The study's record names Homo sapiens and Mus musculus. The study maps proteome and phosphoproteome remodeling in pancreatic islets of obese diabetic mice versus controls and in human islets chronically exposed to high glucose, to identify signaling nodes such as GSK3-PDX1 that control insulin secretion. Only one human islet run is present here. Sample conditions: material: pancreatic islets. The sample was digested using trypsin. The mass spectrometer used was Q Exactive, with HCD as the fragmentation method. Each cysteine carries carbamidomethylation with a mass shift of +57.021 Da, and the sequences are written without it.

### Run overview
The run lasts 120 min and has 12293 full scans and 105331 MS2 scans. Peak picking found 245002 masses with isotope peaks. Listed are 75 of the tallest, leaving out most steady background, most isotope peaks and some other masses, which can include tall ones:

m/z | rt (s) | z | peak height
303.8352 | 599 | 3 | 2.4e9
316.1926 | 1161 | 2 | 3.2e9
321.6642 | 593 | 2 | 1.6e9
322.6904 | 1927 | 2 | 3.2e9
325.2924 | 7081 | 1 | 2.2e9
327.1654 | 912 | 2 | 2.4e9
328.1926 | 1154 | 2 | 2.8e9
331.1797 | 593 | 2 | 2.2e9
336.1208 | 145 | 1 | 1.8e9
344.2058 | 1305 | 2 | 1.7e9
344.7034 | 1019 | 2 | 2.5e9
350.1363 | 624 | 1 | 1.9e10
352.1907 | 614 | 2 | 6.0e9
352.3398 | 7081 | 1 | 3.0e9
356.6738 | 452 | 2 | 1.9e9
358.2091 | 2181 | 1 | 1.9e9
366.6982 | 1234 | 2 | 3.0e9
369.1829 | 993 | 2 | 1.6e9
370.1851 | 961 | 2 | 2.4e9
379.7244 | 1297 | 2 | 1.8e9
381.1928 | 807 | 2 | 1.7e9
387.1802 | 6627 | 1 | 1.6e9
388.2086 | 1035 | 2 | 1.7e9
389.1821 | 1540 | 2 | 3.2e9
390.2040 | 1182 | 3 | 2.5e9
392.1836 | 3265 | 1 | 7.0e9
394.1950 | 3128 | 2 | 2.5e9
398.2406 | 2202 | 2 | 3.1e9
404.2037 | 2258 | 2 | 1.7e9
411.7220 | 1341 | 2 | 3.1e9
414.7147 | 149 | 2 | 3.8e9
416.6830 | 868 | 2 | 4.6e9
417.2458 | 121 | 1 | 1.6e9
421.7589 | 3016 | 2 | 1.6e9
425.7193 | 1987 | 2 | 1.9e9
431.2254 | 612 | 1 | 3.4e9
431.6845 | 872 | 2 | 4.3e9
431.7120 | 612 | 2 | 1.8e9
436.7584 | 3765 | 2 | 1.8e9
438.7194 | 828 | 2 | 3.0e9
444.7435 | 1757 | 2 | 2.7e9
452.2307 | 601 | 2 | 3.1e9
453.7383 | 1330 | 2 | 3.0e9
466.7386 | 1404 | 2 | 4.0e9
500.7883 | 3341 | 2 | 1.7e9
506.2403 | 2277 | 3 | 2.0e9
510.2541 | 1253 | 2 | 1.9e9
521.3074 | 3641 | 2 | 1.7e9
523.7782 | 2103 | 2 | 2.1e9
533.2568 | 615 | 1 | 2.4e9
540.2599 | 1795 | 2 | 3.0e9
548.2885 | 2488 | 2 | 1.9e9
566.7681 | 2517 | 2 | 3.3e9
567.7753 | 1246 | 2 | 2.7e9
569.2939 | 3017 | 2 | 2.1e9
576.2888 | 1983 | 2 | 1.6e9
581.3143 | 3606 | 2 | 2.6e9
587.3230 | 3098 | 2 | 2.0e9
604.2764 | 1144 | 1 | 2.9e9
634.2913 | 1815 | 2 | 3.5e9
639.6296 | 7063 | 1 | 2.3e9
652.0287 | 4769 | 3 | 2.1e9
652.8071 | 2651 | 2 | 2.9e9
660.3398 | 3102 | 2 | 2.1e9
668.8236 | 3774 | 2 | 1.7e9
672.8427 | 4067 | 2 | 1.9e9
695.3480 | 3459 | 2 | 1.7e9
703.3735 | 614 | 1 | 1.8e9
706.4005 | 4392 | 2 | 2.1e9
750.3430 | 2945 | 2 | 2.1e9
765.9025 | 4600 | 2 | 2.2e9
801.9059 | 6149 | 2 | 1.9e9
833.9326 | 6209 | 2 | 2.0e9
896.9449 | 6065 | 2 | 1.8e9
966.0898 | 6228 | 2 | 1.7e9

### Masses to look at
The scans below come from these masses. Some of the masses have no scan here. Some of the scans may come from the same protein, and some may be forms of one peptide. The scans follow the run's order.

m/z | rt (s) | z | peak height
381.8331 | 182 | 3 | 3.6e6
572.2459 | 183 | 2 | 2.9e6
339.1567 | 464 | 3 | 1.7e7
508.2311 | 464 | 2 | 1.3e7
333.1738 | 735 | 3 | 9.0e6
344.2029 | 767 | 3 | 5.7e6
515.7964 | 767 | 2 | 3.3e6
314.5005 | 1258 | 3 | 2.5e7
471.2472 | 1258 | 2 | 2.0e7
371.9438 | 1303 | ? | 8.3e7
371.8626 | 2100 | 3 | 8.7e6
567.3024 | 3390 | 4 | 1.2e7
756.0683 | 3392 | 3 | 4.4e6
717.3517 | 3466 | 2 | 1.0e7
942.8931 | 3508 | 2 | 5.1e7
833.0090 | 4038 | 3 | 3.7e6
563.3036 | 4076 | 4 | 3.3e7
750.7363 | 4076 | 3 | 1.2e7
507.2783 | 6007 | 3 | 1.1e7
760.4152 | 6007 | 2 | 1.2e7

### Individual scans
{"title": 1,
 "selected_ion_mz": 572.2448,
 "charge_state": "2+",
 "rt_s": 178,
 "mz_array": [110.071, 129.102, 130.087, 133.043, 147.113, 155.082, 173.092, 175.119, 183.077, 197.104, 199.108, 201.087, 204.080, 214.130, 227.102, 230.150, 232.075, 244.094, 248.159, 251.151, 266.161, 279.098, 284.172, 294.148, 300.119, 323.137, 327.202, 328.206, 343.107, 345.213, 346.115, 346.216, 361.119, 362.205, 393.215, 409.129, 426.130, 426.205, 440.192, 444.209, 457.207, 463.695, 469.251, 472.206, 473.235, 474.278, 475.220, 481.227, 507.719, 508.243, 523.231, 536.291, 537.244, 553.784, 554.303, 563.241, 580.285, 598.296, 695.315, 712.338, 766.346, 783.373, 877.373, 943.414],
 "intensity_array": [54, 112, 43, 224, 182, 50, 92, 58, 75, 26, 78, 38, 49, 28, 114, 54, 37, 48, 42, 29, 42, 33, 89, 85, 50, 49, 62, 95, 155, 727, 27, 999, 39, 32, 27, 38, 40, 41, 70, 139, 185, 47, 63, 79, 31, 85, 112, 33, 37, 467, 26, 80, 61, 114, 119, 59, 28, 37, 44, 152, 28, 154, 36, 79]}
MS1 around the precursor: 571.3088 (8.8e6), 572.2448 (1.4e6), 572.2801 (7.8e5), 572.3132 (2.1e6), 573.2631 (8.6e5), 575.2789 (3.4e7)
Assignments: y1 = 147.113, y2 = 284.172, y4 = 469.251, y5 = 598.296, y6 = 712.338, y7 = 783.373, y8 = 943.414, y8(2+) = 472.206, y9(2+) = 507.719, b2 = 201.087, b3 = 361.119, y1-H2O = 129.102, y1-NH3 = 130.087, y2-H2O = 266.161, y5-H2O = 580.285, y6-NH3 = 695.315, y7-NH3 = 766.346, y8-NH3(2+) = 463.695, b2-H2O = 183.077, b3-H2O = 343.107, a2 = 173.092, prec-H2O(2+) = 563.241, internal-CAN = 346.115, Imm-H = 110.071, Imm-C(cam) = 133.043
Peptide: EACANENAHK - 99%
From: RNA-binding protein FXR1 (FXR1, P51114)

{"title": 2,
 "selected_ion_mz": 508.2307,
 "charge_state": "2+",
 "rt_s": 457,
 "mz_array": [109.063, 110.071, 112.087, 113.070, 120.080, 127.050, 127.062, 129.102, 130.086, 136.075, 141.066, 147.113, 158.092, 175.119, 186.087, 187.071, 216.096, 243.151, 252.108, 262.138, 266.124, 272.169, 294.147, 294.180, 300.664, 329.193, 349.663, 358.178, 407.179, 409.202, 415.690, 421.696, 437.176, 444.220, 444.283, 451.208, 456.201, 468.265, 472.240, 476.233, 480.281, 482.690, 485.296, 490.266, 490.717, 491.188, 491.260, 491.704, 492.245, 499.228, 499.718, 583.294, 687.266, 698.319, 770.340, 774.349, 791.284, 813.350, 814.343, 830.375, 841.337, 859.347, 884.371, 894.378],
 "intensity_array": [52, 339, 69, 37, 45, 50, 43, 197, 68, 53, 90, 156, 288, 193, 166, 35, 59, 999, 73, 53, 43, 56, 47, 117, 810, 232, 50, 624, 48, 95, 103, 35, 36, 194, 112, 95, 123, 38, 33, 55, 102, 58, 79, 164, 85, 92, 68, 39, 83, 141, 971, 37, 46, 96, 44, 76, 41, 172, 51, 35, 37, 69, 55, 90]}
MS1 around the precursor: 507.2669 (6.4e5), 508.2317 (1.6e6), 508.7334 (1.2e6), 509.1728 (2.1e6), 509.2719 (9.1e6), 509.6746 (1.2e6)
Assignments: y1 = 175.119, y2 = 272.169, y3 = 329.193, y4 = 485.296, y4(2+) = 243.151, y5(2+) = 300.664, y6(2+) = 358.178, y7 = 830.375, y7(2+) = 415.690, y8(2+) = 451.208, b2 = 186.087, b6 = 687.266, b8 = 841.337, y4-NH3 = 468.265, y5-NH3 = 583.294, y6-NH3 = 698.319, y6-NH3(2+) = 349.663, y7-NH3 = 813.350, y7-NH3(2+) = 407.179, y8-NH3 = 884.371, a2 = 158.092, prec-H2O(2+) = 499.228, prec-NH3(2+) = 499.718, internal-AD = 187.071, Imm-R-NH3 = 112.087
Peptide: NADDDRGPR - 99%
From: Eukaryotic translation initiation factor 3 subunit A (EIF3A, Q14152)

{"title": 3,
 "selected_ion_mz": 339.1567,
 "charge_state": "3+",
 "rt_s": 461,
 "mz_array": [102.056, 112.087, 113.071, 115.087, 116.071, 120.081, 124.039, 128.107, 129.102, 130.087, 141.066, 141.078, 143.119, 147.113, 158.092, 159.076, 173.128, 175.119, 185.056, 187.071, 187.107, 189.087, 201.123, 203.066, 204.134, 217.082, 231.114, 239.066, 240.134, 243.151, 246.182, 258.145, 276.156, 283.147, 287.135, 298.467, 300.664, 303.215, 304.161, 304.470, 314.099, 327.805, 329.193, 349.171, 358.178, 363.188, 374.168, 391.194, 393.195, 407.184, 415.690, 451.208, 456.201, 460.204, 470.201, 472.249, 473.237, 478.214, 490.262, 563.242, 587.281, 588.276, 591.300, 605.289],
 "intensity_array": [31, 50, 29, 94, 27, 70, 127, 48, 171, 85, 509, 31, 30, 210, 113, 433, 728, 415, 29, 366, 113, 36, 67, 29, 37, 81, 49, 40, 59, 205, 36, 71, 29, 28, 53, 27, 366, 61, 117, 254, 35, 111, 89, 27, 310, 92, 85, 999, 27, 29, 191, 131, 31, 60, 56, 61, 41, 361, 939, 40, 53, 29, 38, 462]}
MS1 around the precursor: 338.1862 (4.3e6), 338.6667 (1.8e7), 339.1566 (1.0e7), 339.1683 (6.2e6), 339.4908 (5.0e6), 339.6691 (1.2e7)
Same neutral mass as scan 2, at another charge and at about the same time. The peaks in common include that scan's y1, y3, y4(2+), y5(2+), y6(2+), y7(2+) and y8(2+).
Assignments: y1 = 175.119, y3 = 329.193, y4(2+) = 243.151, y5(2+) = 300.664, y6(2+) = 358.178, y7(2+) = 415.690, y8(2+) = 451.208, y6-H2O(2+) = 349.171, a2 = 158.092, Imm-R-NH3 = 112.087
Peptide: NADDDRGPR - 99%
From: Eukaryotic translation initiation factor 3 subunit A (EIF3A, Q14152)

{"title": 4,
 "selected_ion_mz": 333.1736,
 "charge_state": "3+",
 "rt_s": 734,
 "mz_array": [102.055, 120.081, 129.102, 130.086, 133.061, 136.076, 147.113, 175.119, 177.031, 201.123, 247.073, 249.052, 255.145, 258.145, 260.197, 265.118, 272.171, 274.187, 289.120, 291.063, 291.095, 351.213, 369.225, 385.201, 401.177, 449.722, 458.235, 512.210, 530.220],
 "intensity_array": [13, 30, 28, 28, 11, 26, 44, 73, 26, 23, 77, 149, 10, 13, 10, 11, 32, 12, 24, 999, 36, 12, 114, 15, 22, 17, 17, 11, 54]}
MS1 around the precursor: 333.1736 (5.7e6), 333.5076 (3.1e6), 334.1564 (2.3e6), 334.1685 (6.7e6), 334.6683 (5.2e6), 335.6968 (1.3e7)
Assignments: y1 = 175.119, y2 = 272.171, y3 = 369.225, y6(2+) = 385.201, y7(2+) = 449.722, y2-NH3 = 255.145, y3-H2O = 351.213, a2 = 201.123, Imm-E = 102.055
Peptide: VEERDPPR - 90%
From: Eukaryotic translation initiation factor 3 subunit A (EIF3A, Q14152)

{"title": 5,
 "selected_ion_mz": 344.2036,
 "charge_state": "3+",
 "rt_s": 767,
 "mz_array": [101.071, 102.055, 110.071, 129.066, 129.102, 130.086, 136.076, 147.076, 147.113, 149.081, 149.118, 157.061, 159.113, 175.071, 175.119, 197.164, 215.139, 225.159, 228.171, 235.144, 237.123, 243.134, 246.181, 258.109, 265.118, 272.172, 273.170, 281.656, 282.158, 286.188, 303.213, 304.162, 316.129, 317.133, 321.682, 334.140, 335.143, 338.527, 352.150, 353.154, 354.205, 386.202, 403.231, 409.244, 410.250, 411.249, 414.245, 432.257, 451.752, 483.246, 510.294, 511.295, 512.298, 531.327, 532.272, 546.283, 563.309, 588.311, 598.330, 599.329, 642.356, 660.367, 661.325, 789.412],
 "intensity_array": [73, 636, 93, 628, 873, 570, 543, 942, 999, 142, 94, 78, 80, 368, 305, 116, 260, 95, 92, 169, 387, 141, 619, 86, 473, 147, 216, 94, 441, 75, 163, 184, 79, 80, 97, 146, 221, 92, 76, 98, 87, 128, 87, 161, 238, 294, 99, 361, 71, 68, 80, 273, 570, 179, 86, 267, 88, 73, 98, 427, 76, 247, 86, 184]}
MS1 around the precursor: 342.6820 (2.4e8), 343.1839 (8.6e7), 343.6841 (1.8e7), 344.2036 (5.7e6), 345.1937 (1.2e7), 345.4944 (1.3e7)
Assignments: y1 = 147.113, y2 = 303.213, y3 = 432.257, y4 = 531.327, y5 = 660.367, y6 = 789.412, y7(2+) = 451.752, y1-H2O = 129.102, y1-NH3 = 130.086, y2-NH3 = 286.188, y3-H2O = 414.245, y5-H2O = 642.356, y5-H2O(2+) = 321.682, y6-H2O(2+) = 386.202, b2-NH3 = 225.159, b3-NH3 = 354.205, b4-NH3 = 483.246, prec-NH3(3+) = 338.527, Imm-E = 102.055
Peptide: KLEEVERK - 90%
From: Eukaryotic translation initiation factor 3 subunit A (EIF3A, Q14152)

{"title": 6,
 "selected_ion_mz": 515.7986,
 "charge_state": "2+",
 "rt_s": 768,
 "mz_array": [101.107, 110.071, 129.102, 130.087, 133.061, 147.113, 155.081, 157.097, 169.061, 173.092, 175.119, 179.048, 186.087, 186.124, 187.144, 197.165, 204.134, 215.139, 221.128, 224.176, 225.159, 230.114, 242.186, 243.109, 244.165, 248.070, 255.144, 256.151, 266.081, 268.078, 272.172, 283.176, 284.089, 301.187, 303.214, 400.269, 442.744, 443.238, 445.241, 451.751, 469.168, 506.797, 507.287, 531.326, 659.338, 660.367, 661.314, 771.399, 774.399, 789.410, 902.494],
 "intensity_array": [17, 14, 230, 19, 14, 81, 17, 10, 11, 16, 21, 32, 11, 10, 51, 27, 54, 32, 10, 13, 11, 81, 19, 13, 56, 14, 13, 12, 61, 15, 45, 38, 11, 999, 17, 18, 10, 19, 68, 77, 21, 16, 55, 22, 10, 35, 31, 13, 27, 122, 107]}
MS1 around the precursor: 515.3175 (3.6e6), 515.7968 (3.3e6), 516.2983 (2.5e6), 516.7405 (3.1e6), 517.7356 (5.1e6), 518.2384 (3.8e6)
Same neutral mass as scan 5, at another charge and at about the same time. Recurring here: scan 5's y1, y2, y4, y5, y6 and y7(2+).
Assignments: y1 = 147.113, y2 = 303.214, y4 = 531.326, y5 = 660.367, y6 = 789.410, y7 = 902.494, y7(2+) = 451.751, b2 = 242.186, b7(2+) = 442.744, y1-H2O = 129.102, y1-NH3 = 130.087, y6-H2O = 771.399, y7-NH3(2+) = 443.238, b2-H2O = 224.176, b2-NH3 = 225.159, a1 = 101.107, prec-H2O(2+) = 506.797, prec-NH3(2+) = 507.287
Peptide: KLEEVERK - 99%
From: Eukaryotic translation initiation factor 3 subunit A (EIF3A, Q14152)

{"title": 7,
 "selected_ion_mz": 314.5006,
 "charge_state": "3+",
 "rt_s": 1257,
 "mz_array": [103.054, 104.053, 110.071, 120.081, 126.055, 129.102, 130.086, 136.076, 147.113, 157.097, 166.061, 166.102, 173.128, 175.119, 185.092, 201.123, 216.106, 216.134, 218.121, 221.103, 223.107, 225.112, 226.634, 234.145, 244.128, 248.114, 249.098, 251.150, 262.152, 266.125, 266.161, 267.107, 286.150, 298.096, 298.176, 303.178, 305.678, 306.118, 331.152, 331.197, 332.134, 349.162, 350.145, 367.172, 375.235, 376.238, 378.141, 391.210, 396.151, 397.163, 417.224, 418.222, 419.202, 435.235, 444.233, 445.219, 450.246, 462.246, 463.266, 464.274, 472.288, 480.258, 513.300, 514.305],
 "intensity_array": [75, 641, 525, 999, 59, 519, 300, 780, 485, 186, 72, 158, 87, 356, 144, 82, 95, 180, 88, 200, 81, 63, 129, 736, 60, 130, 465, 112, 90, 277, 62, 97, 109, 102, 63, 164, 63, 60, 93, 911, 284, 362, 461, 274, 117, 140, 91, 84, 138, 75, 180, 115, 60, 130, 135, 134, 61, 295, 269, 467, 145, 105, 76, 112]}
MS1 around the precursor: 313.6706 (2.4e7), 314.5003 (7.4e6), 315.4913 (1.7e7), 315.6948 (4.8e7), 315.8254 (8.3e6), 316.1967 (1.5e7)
Assignments: y1 = 147.113, y2 = 234.145, y3 = 331.197, y3(2+) = 166.102, b2 = 266.125, b3 = 367.172, b4 = 480.258, y1-H2O = 129.102, y1-NH3 = 130.086, y2-H2O = 216.134, y3-H2O(2+) = 157.097, y4-NH3(2+) = 223.107, b2-H2O = 248.114, b2-NH3 = 249.098, b3-H2O = 349.162, b3-NH3 = 350.145, internal-PS = 185.092, Imm-M = 104.053, Imm-H = 110.071
Peptide: QHTIMPSK - 99%
From: S-methyl-5'-thioadenosine phosphorylase (MTAP, Q13126)

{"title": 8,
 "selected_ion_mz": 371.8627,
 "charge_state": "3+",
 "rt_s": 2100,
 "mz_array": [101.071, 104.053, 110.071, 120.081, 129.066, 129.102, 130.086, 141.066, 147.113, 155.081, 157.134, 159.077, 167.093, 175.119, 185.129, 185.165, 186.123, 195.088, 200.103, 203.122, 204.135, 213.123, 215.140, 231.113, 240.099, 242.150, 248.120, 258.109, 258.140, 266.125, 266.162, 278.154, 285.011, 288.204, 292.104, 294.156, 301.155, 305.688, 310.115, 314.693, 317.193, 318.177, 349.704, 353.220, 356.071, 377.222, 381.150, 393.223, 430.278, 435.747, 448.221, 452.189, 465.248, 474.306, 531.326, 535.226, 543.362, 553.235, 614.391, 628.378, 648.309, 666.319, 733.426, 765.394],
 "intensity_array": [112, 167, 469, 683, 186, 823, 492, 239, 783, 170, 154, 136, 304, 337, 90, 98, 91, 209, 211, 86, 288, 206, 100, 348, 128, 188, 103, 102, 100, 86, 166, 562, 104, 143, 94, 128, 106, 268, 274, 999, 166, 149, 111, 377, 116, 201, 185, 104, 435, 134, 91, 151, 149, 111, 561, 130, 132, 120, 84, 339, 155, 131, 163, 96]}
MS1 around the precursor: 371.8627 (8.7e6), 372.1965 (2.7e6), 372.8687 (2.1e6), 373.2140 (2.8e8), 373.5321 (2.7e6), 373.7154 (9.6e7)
Assignments: y1 = 147.113, y2 = 278.154, y3 = 377.222, y7 = 733.426, y8(2+) = 435.747, b4 = 381.150, b5 = 452.189, y1-H2O = 129.102, y1-NH3 = 130.086, a2 = 159.077, internal-GHA = 266.125, internal-DGH = 310.115, Imm-M = 104.053, Imm-H = 110.071
Peptide: ADGHAATLVMK - 98%
From: Conserved oligomeric Golgi complex subunit 7 (COG7, P83436)

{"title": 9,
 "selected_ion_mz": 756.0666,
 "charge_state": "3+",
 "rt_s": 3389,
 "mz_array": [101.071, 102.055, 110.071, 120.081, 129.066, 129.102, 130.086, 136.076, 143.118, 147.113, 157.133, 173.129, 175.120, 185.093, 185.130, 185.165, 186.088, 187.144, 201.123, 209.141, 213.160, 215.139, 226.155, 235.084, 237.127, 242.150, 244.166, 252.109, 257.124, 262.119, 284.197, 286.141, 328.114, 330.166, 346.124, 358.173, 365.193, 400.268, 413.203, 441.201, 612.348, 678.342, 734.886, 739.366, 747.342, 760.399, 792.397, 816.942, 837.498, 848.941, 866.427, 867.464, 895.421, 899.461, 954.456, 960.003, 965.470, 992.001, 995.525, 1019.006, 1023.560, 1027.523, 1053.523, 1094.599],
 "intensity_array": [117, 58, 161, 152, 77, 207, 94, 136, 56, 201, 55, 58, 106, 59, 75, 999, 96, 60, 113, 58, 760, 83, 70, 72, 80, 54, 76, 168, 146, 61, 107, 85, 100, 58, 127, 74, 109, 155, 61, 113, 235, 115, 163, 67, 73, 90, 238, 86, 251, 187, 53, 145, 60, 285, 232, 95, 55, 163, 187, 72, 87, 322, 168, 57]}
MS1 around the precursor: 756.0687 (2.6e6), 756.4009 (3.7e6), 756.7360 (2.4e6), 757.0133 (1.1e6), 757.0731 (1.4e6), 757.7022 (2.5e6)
Assignments: y1 = 147.113, y2 = 244.166, y3 = 400.268, y5 = 612.348, y7 = 837.498, y9 = 1023.560, y10 = 1094.599, y12(2+) = 678.342, y13(2+) = 734.886, y14(2+) = 792.397, y15(2+) = 848.941, y16(2+) = 899.461, y18(2+) = 992.001, y19(2+) = 1027.523, b2 = 213.160, b3 = 284.197, y1-H2O = 129.102, y1-NH3 = 130.086, y2-H2O = 226.155, y14-CH4SO(2+) = 760.399, y15-CH4SO(2+) = 816.942, y16-CH4SO(2+) = 867.464, y18-CH4SO(2+) = 960.003, y19-CH4SO(2+) = 995.525, y19-NH3(2+) = 1019.006, a2 = 185.165, internal-AG = 129.066, internal-LA-CO = 157.133, internal-LA = 185.130, internal-GQ = 186.088, internal-TL-CO = 187.144, internal-TL = 215.139, internal-LAG = 242.150, internal-AGQ = 257.124, internal-TLD = 330.166, internal-AGQT = 358.173, Imm-Q = 101.071, Imm-E = 102.055
Peptide: VLAGQTLDINM(ox)AGEPKPDRPK - 99%
From: RNA-binding protein Raly (RALY, Q9UKM9)

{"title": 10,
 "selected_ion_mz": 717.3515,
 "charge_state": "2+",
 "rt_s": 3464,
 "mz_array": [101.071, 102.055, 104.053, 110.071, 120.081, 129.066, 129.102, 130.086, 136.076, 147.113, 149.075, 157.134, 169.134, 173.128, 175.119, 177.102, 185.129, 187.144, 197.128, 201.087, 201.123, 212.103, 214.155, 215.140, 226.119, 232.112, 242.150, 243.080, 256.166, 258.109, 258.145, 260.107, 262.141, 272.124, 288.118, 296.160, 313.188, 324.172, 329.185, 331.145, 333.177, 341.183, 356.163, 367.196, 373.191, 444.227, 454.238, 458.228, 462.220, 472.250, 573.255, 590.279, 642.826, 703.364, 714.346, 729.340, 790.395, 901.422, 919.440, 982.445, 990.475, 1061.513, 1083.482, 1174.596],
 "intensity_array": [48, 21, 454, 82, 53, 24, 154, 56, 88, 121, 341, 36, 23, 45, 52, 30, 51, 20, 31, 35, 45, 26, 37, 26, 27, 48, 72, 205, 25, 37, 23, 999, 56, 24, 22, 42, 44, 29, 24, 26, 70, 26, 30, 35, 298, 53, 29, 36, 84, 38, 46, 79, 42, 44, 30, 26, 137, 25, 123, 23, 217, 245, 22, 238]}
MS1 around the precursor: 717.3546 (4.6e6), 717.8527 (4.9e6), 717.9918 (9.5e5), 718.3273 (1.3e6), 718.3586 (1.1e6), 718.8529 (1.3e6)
Assignments: y1 = 147.113, y2 = 262.141, y3 = 333.177, y4 = 462.220, y5 = 590.279, y6 = 703.364, y7 = 790.395, y8 = 919.440, y9 = 990.475, y10 = 1061.513, y11 = 1174.596, b2 = 260.107, b3 = 373.191, b4 = 444.227, y1-H2O = 129.102, y1-NH3 = 130.086, y5-NH3 = 573.255, y8-H2O = 901.422, y12-H2O(2+) = 642.826, b2-NH3 = 243.080, b3-NH3 = 356.163, a2 = 232.112, internal-LA-CO = 157.134, internal-SL-CO = 173.128, internal-LA = 185.129, internal-AE = 201.087, internal-SL = 201.123, internal-QL-CO = 214.155, internal-QL = 242.150, internal-LAA = 256.166, internal-QE = 258.109, internal-AAE = 272.124, internal-AES = 288.118, internal-QLA = 313.188, internal-SLQ = 329.185, internal-ESLQ = 458.228, Imm-Q = 101.071, Imm-E = 102.055, Imm-M = 104.053
Peptide: MQLAAESLQEADK - 99%
From: Conserved oligomeric Golgi complex subunit 7 (COG7, P83436)

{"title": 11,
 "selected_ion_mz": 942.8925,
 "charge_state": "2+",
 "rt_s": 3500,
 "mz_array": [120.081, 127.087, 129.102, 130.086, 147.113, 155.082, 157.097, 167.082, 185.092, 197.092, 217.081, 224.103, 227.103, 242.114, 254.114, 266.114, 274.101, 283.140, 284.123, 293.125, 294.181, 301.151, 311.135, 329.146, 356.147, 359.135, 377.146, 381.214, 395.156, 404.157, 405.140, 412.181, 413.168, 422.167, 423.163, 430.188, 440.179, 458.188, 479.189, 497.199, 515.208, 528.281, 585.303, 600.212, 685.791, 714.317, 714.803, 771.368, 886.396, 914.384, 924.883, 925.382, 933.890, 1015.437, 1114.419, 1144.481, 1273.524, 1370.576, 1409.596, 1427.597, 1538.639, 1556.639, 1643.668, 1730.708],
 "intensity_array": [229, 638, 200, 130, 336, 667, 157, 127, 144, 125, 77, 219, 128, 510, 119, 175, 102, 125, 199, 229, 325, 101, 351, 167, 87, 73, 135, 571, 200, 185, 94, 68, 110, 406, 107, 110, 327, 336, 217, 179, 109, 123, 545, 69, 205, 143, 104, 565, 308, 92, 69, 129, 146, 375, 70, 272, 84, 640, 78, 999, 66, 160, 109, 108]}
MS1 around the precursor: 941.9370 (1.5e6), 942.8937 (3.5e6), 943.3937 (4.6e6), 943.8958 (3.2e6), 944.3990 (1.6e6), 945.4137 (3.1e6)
Assignments: y1 = 147.113, y2 = 294.181, y3 = 381.214, y4 = 528.281, y5 = 585.303, y7 = 771.368, y8 = 886.396, y9 = 1015.437, y10 = 1144.481, y11 = 1273.524, y12 = 1370.576, y12(2+) = 685.791, y13 = 1427.597, y14 = 1556.639, y15 = 1643.668, y16 = 1730.708, y17(2+) = 914.384, b2 = 155.082, b3 = 242.114, b4 = 329.146, b5 = 458.188, b6 = 515.208, b11 = 1114.419, y1-H2O = 129.102, y1-NH3 = 130.086, y13-H2O = 1409.596, y14-H2O = 1538.639, b3-H2O = 224.103, b4-H2O = 311.135, b5-H2O = 440.179, b6-H2O = 497.199, a2 = 127.087, a4 = 301.151, prec-H2O(2+) = 933.890, internal-PS-CO = 157.097, internal-PS-H2O = 167.082, internal-PS = 185.092, internal-SE = 217.081, internal-PE = 227.103, internal-EGP-H2O = 266.114, internal-SEG = 274.101, internal-EGP = 284.123, internal-PEE = 356.147, internal-EGPE = 413.168, internal-PEEED = 600.212, Imm-F = 120.081
Peptide: GPSSEGPEEEDGEGFSFK - 99%
From: Matrix-remodeling-associated protein 7 (MXRA7, P84157)

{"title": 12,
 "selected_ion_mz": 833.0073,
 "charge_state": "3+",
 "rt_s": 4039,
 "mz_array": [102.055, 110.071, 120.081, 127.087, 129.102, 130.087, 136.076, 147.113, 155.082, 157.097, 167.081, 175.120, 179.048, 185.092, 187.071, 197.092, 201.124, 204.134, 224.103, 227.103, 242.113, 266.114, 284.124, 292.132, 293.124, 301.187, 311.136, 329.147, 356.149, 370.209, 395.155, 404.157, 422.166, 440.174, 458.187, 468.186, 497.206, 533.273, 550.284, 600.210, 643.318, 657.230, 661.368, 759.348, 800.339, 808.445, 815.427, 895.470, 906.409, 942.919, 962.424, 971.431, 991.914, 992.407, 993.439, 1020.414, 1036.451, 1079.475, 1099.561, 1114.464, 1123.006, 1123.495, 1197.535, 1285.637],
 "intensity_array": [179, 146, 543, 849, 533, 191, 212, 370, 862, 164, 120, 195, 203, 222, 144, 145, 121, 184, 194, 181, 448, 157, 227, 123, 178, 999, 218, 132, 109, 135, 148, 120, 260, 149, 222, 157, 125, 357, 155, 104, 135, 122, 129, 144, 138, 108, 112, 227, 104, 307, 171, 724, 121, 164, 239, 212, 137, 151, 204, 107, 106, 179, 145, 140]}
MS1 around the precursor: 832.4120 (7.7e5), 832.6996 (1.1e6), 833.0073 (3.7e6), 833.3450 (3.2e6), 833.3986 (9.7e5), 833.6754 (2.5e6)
Against scan 11, this peptide measures about 612.23 Da heavier. Shared peaks include that scan's b2, b3, b4, b5 and y1. Moved by the same mass, divided by the ion's charge: scan 11's y2 to 906.409 (y7 here), y3 to 993.439 (y8 here), y5 to 1197.535 (y10 here), y12(2+) to 991.914 (y17(2+) here).
Assignments: y1 = 147.113, y2 = 204.134, y3 = 301.187, y4 = 468.186, y6 = 759.348, y7 = 906.409, y8 = 993.439, y10 = 1197.535, y17(2+) = 991.914, y18(2+) = 1020.414, b2 = 155.082, b3 = 242.113, b4 = 329.147, b5 = 458.187, y1-H2O = 129.102, y1-NH3 = 130.087, y4-H3PO4 = 370.209, y5-H3PO4 = 533.273, y6-H3PO4 = 661.368, y8-H3PO4 = 895.470, y9-NH3 = 1123.495, y10-H3PO4 = 1099.561, y10-H3PO4(2+) = 550.284, y12-H3PO4(2+) = 643.318, y17-H3PO4(2+) = 942.919, y18-H3PO4(2+) = 971.431, y20-H3PO4(2+) = 1079.475, b3-H2O = 224.103, b4-H2O = 311.136, b5-H2O = 440.174, a2 = 127.087, internal-PS-CO = 157.097, internal-PS-H2O = 167.081, internal-PS = 185.092, internal-EG = 187.071, internal-PE = 227.103, internal-EGP-H2O = 266.114, internal-EGP = 284.124, internal-GFS = 292.132, Imm-E = 102.055, Imm-F = 120.081, Imm-Y = 136.076
Peptide: GPSSEGPEEEDGEGFSFKYS(ph)PGK - 99%
From: Matrix-remodeling-associated protein 7 (MXRA7, P84157)

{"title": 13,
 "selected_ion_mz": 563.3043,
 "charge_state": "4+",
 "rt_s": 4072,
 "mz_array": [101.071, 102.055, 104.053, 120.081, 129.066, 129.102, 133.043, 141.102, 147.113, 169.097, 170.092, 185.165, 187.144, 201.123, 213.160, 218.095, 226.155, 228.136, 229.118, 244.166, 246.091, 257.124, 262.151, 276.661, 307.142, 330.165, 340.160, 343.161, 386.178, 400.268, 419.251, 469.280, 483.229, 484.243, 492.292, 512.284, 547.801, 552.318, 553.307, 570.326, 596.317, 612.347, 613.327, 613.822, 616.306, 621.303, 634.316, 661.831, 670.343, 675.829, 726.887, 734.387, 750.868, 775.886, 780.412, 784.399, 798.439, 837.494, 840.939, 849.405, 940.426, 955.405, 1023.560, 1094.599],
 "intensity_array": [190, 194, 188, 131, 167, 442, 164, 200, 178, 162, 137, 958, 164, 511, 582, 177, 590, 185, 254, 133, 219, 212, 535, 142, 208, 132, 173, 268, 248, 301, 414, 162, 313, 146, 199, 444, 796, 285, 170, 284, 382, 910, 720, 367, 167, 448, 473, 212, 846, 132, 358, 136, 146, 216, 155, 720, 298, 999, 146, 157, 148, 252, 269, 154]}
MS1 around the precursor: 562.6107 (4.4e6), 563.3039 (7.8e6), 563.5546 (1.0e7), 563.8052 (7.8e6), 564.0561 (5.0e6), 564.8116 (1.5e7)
Relative to scan 9, the neutral mass is about 15.99 Da lighter. The peaks in common include that scan's b2, y1, y2, y3, y5, y7, y9 and y10. Moved by the same mass, divided by the ion's charge: that scan's y12(2+) to 670.343, y13(2+) to 726.887, y14(2+) to 784.399, y15(2+) to 840.939.
Assignments: y1 = 147.113, y2 = 244.166, y3 = 400.268, y5 = 612.347, y7 = 837.494, y7(2+) = 419.251, y9 = 1023.560, y9(2+) = 512.284, y10 = 1094.599, y10(2+) = 547.801, y11(2+) = 613.327, y12(2+) = 670.343, y13(2+) = 726.887, y14(2+) = 784.399, y15(2+) = 840.939, b2 = 213.160, b5 = 469.280, b6 = 570.326, b8 = 798.439, y1-H2O = 129.102, y2-H2O = 226.155, y12-NH3(2+) = 661.831, y14-NH3(2+) = 775.886, b6-H2O = 552.318, a2 = 185.165, internal-AG = 129.066, internal-LD-CO = 201.123, internal-NM-CO = 218.095, internal-IN = 228.136, internal-LD = 229.118, internal-NM = 246.091, internal-AGQ = 257.124, internal-TLD = 330.165, internal-DIN = 343.161, Imm-Q = 101.071, Imm-E = 102.055, Imm-M = 104.053
Peptide: VLAGQTLDINMAGEPKPDRPK - 99%
From: RNA-binding protein Raly (RALY, Q9UKM9)

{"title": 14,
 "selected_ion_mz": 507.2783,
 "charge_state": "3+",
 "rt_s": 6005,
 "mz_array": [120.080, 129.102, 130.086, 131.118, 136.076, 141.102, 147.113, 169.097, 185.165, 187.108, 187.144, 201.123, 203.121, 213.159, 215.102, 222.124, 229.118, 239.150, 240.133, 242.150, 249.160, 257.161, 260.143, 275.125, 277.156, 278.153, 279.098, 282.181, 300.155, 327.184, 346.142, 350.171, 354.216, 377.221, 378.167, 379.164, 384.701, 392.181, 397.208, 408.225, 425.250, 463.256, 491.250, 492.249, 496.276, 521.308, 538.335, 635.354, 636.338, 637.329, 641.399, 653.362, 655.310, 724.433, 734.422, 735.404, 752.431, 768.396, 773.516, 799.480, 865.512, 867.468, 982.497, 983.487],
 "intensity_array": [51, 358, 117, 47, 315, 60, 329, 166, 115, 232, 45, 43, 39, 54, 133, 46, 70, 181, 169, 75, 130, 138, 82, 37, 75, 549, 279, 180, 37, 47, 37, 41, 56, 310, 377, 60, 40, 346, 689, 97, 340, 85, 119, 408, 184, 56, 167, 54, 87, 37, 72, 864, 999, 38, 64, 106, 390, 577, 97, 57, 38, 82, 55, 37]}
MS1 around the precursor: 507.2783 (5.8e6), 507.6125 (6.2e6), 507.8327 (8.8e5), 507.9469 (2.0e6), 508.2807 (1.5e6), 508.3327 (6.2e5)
Assignments: y1 = 147.113, y2 = 278.153, y3 = 377.221, y4 = 492.249, y5 = 655.310, y6 = 768.396, y6(2+) = 384.701, y7 = 867.468, y8 = 982.497, b2 = 257.161, b3 = 354.216, b4 = 425.250, b5 = 538.335, b6 = 653.362, b6(2+) = 327.184, b7 = 752.431, b8 = 865.512, y1-H2O = 129.102, y1-NH3 = 130.086, y2-H2O = 260.143, b2-H2O = 239.150, b2-NH3 = 240.133, b2-H2O(2+) = 120.080, b3-NH3(2+) = 169.097, b4-NH3 = 408.225, b5-NH3 = 521.308, b6-H2O = 635.354, b6-NH3 = 636.338, b7-H2O = 734.422, b7-NH3 = 735.404, a7 = 724.433, internal-VL-CO = 185.165, internal-DV-CO = 187.108, internal-LD-CO = 201.123, internal-VL = 213.159, internal-DV = 215.102, internal-LD = 229.118, internal-LY-CO = 249.160, internal-LY = 277.156, internal-YD = 279.098, internal-PAL = 282.181, internal-ALD = 300.155, internal-DVM = 346.142, internal-YDV = 378.167, internal-LYD = 392.181, internal-PALD = 397.208, internal-DVLY = 491.250, internal-PALDV = 496.276, Imm-Y = 136.076
Peptide: KQPALDVLYDVMK - 99%
From: Eukaryotic translation initiation factor 3 subunit A (EIF3A, Q14152)

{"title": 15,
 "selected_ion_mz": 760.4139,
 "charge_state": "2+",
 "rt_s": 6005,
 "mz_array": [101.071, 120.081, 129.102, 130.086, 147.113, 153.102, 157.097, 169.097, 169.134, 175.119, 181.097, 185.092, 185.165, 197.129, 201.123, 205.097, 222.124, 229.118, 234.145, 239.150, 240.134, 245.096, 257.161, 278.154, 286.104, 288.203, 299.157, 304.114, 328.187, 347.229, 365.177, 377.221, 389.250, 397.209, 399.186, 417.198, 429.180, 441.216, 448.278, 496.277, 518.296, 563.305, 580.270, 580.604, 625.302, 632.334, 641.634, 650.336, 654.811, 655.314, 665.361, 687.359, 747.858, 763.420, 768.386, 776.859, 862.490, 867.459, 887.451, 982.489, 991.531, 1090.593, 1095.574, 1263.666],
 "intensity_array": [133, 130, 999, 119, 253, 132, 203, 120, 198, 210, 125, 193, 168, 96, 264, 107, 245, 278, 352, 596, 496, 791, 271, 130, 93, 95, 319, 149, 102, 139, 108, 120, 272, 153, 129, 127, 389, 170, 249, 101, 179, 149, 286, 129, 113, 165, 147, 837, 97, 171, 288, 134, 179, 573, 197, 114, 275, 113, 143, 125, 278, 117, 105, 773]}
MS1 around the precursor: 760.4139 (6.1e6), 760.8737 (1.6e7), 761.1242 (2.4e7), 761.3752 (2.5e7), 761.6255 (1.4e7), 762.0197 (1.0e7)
The same neutral mass as scan 14, at another charge and at about the same time. Shared peaks include that scan's b2, y1, y2, y3, y5, y6, y7 and y8.
Assignments: y1 = 147.113, y2 = 278.154, y3 = 377.221, y5 = 655.314, y6 = 768.386, y7 = 867.459, y8 = 982.489, y9 = 1095.574, y11 = 1263.666, y11(2+) = 632.334, b2 = 257.161, b12(2+) = 687.359, y1-H2O = 129.102, y1-NH3 = 130.086, b2-H2O = 239.150, b2-NH3 = 240.134, b10-H2O(2+) = 563.305, internal-LDV = 328.187, internal-PALD = 397.209, internal-PALDV = 496.277, Imm-Q = 101.071
Peptide: KQPALDVLYDVMK - 99%
From: Eukaryotic translation initiation factor 3 subunit A (EIF3A, Q14152)

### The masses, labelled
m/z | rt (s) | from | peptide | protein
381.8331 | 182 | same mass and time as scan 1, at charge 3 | EACANENAHK | FXR1
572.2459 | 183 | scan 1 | EACANENAHK | FXR1
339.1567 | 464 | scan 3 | NADDDRGPR | EIF3A
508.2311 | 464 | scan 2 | NADDDRGPR | EIF3A
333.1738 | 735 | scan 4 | VEERDPPR | EIF3A
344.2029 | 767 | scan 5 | KLEEVERK | EIF3A
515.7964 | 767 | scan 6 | KLEEVERK | EIF3A
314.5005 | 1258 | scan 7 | QHTIMPSK | MTAP
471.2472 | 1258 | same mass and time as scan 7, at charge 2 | QHTIMPSK | MTAP
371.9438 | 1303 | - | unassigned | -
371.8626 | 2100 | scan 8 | ADGHAATLVMK | COG7
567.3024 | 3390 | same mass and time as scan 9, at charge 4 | VLAGQTLDINM(ox)AGEPKPDRPK | RALY
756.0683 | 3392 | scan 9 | VLAGQTLDINM(ox)AGEPKPDRPK | RALY
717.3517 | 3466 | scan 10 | MQLAAESLQEADK | COG7
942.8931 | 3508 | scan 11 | GPSSEGPEEEDGEGFSFK | MXRA7
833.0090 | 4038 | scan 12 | GPSSEGPEEEDGEGFSFKYS(ph)PGK | MXRA7
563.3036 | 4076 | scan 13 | VLAGQTLDINMAGEPKPDRPK | RALY
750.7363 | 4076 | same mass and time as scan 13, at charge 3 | VLAGQTLDINMAGEPKPDRPK | RALY
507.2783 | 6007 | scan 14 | KQPALDVLYDVMK | EIF3A
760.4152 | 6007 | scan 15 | KQPALDVLYDVMK | EIF3A

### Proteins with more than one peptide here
- Scans 2, 3, 4, 5, 6, 14 and 15: 4 peptides of Eukaryotic translation initiation factor 3 subunit A (EIF3A, Q14152). These scans cover residues 24-36, 850-857, 1062-1070 and 1321-1328 of its 1382 residues.
- Scans 8 and 10: 2 peptides of Conserved oligomeric Golgi complex subunit 7 (COG7, P83436). These scans cover residues 33-43 and 118-130 of its 770 residues.
- Scans 11 and 12: 2 peptides of Matrix-remodeling-associated protein 7 (MXRA7, P84157). These scans cover residues 125-147 of its 204 residues.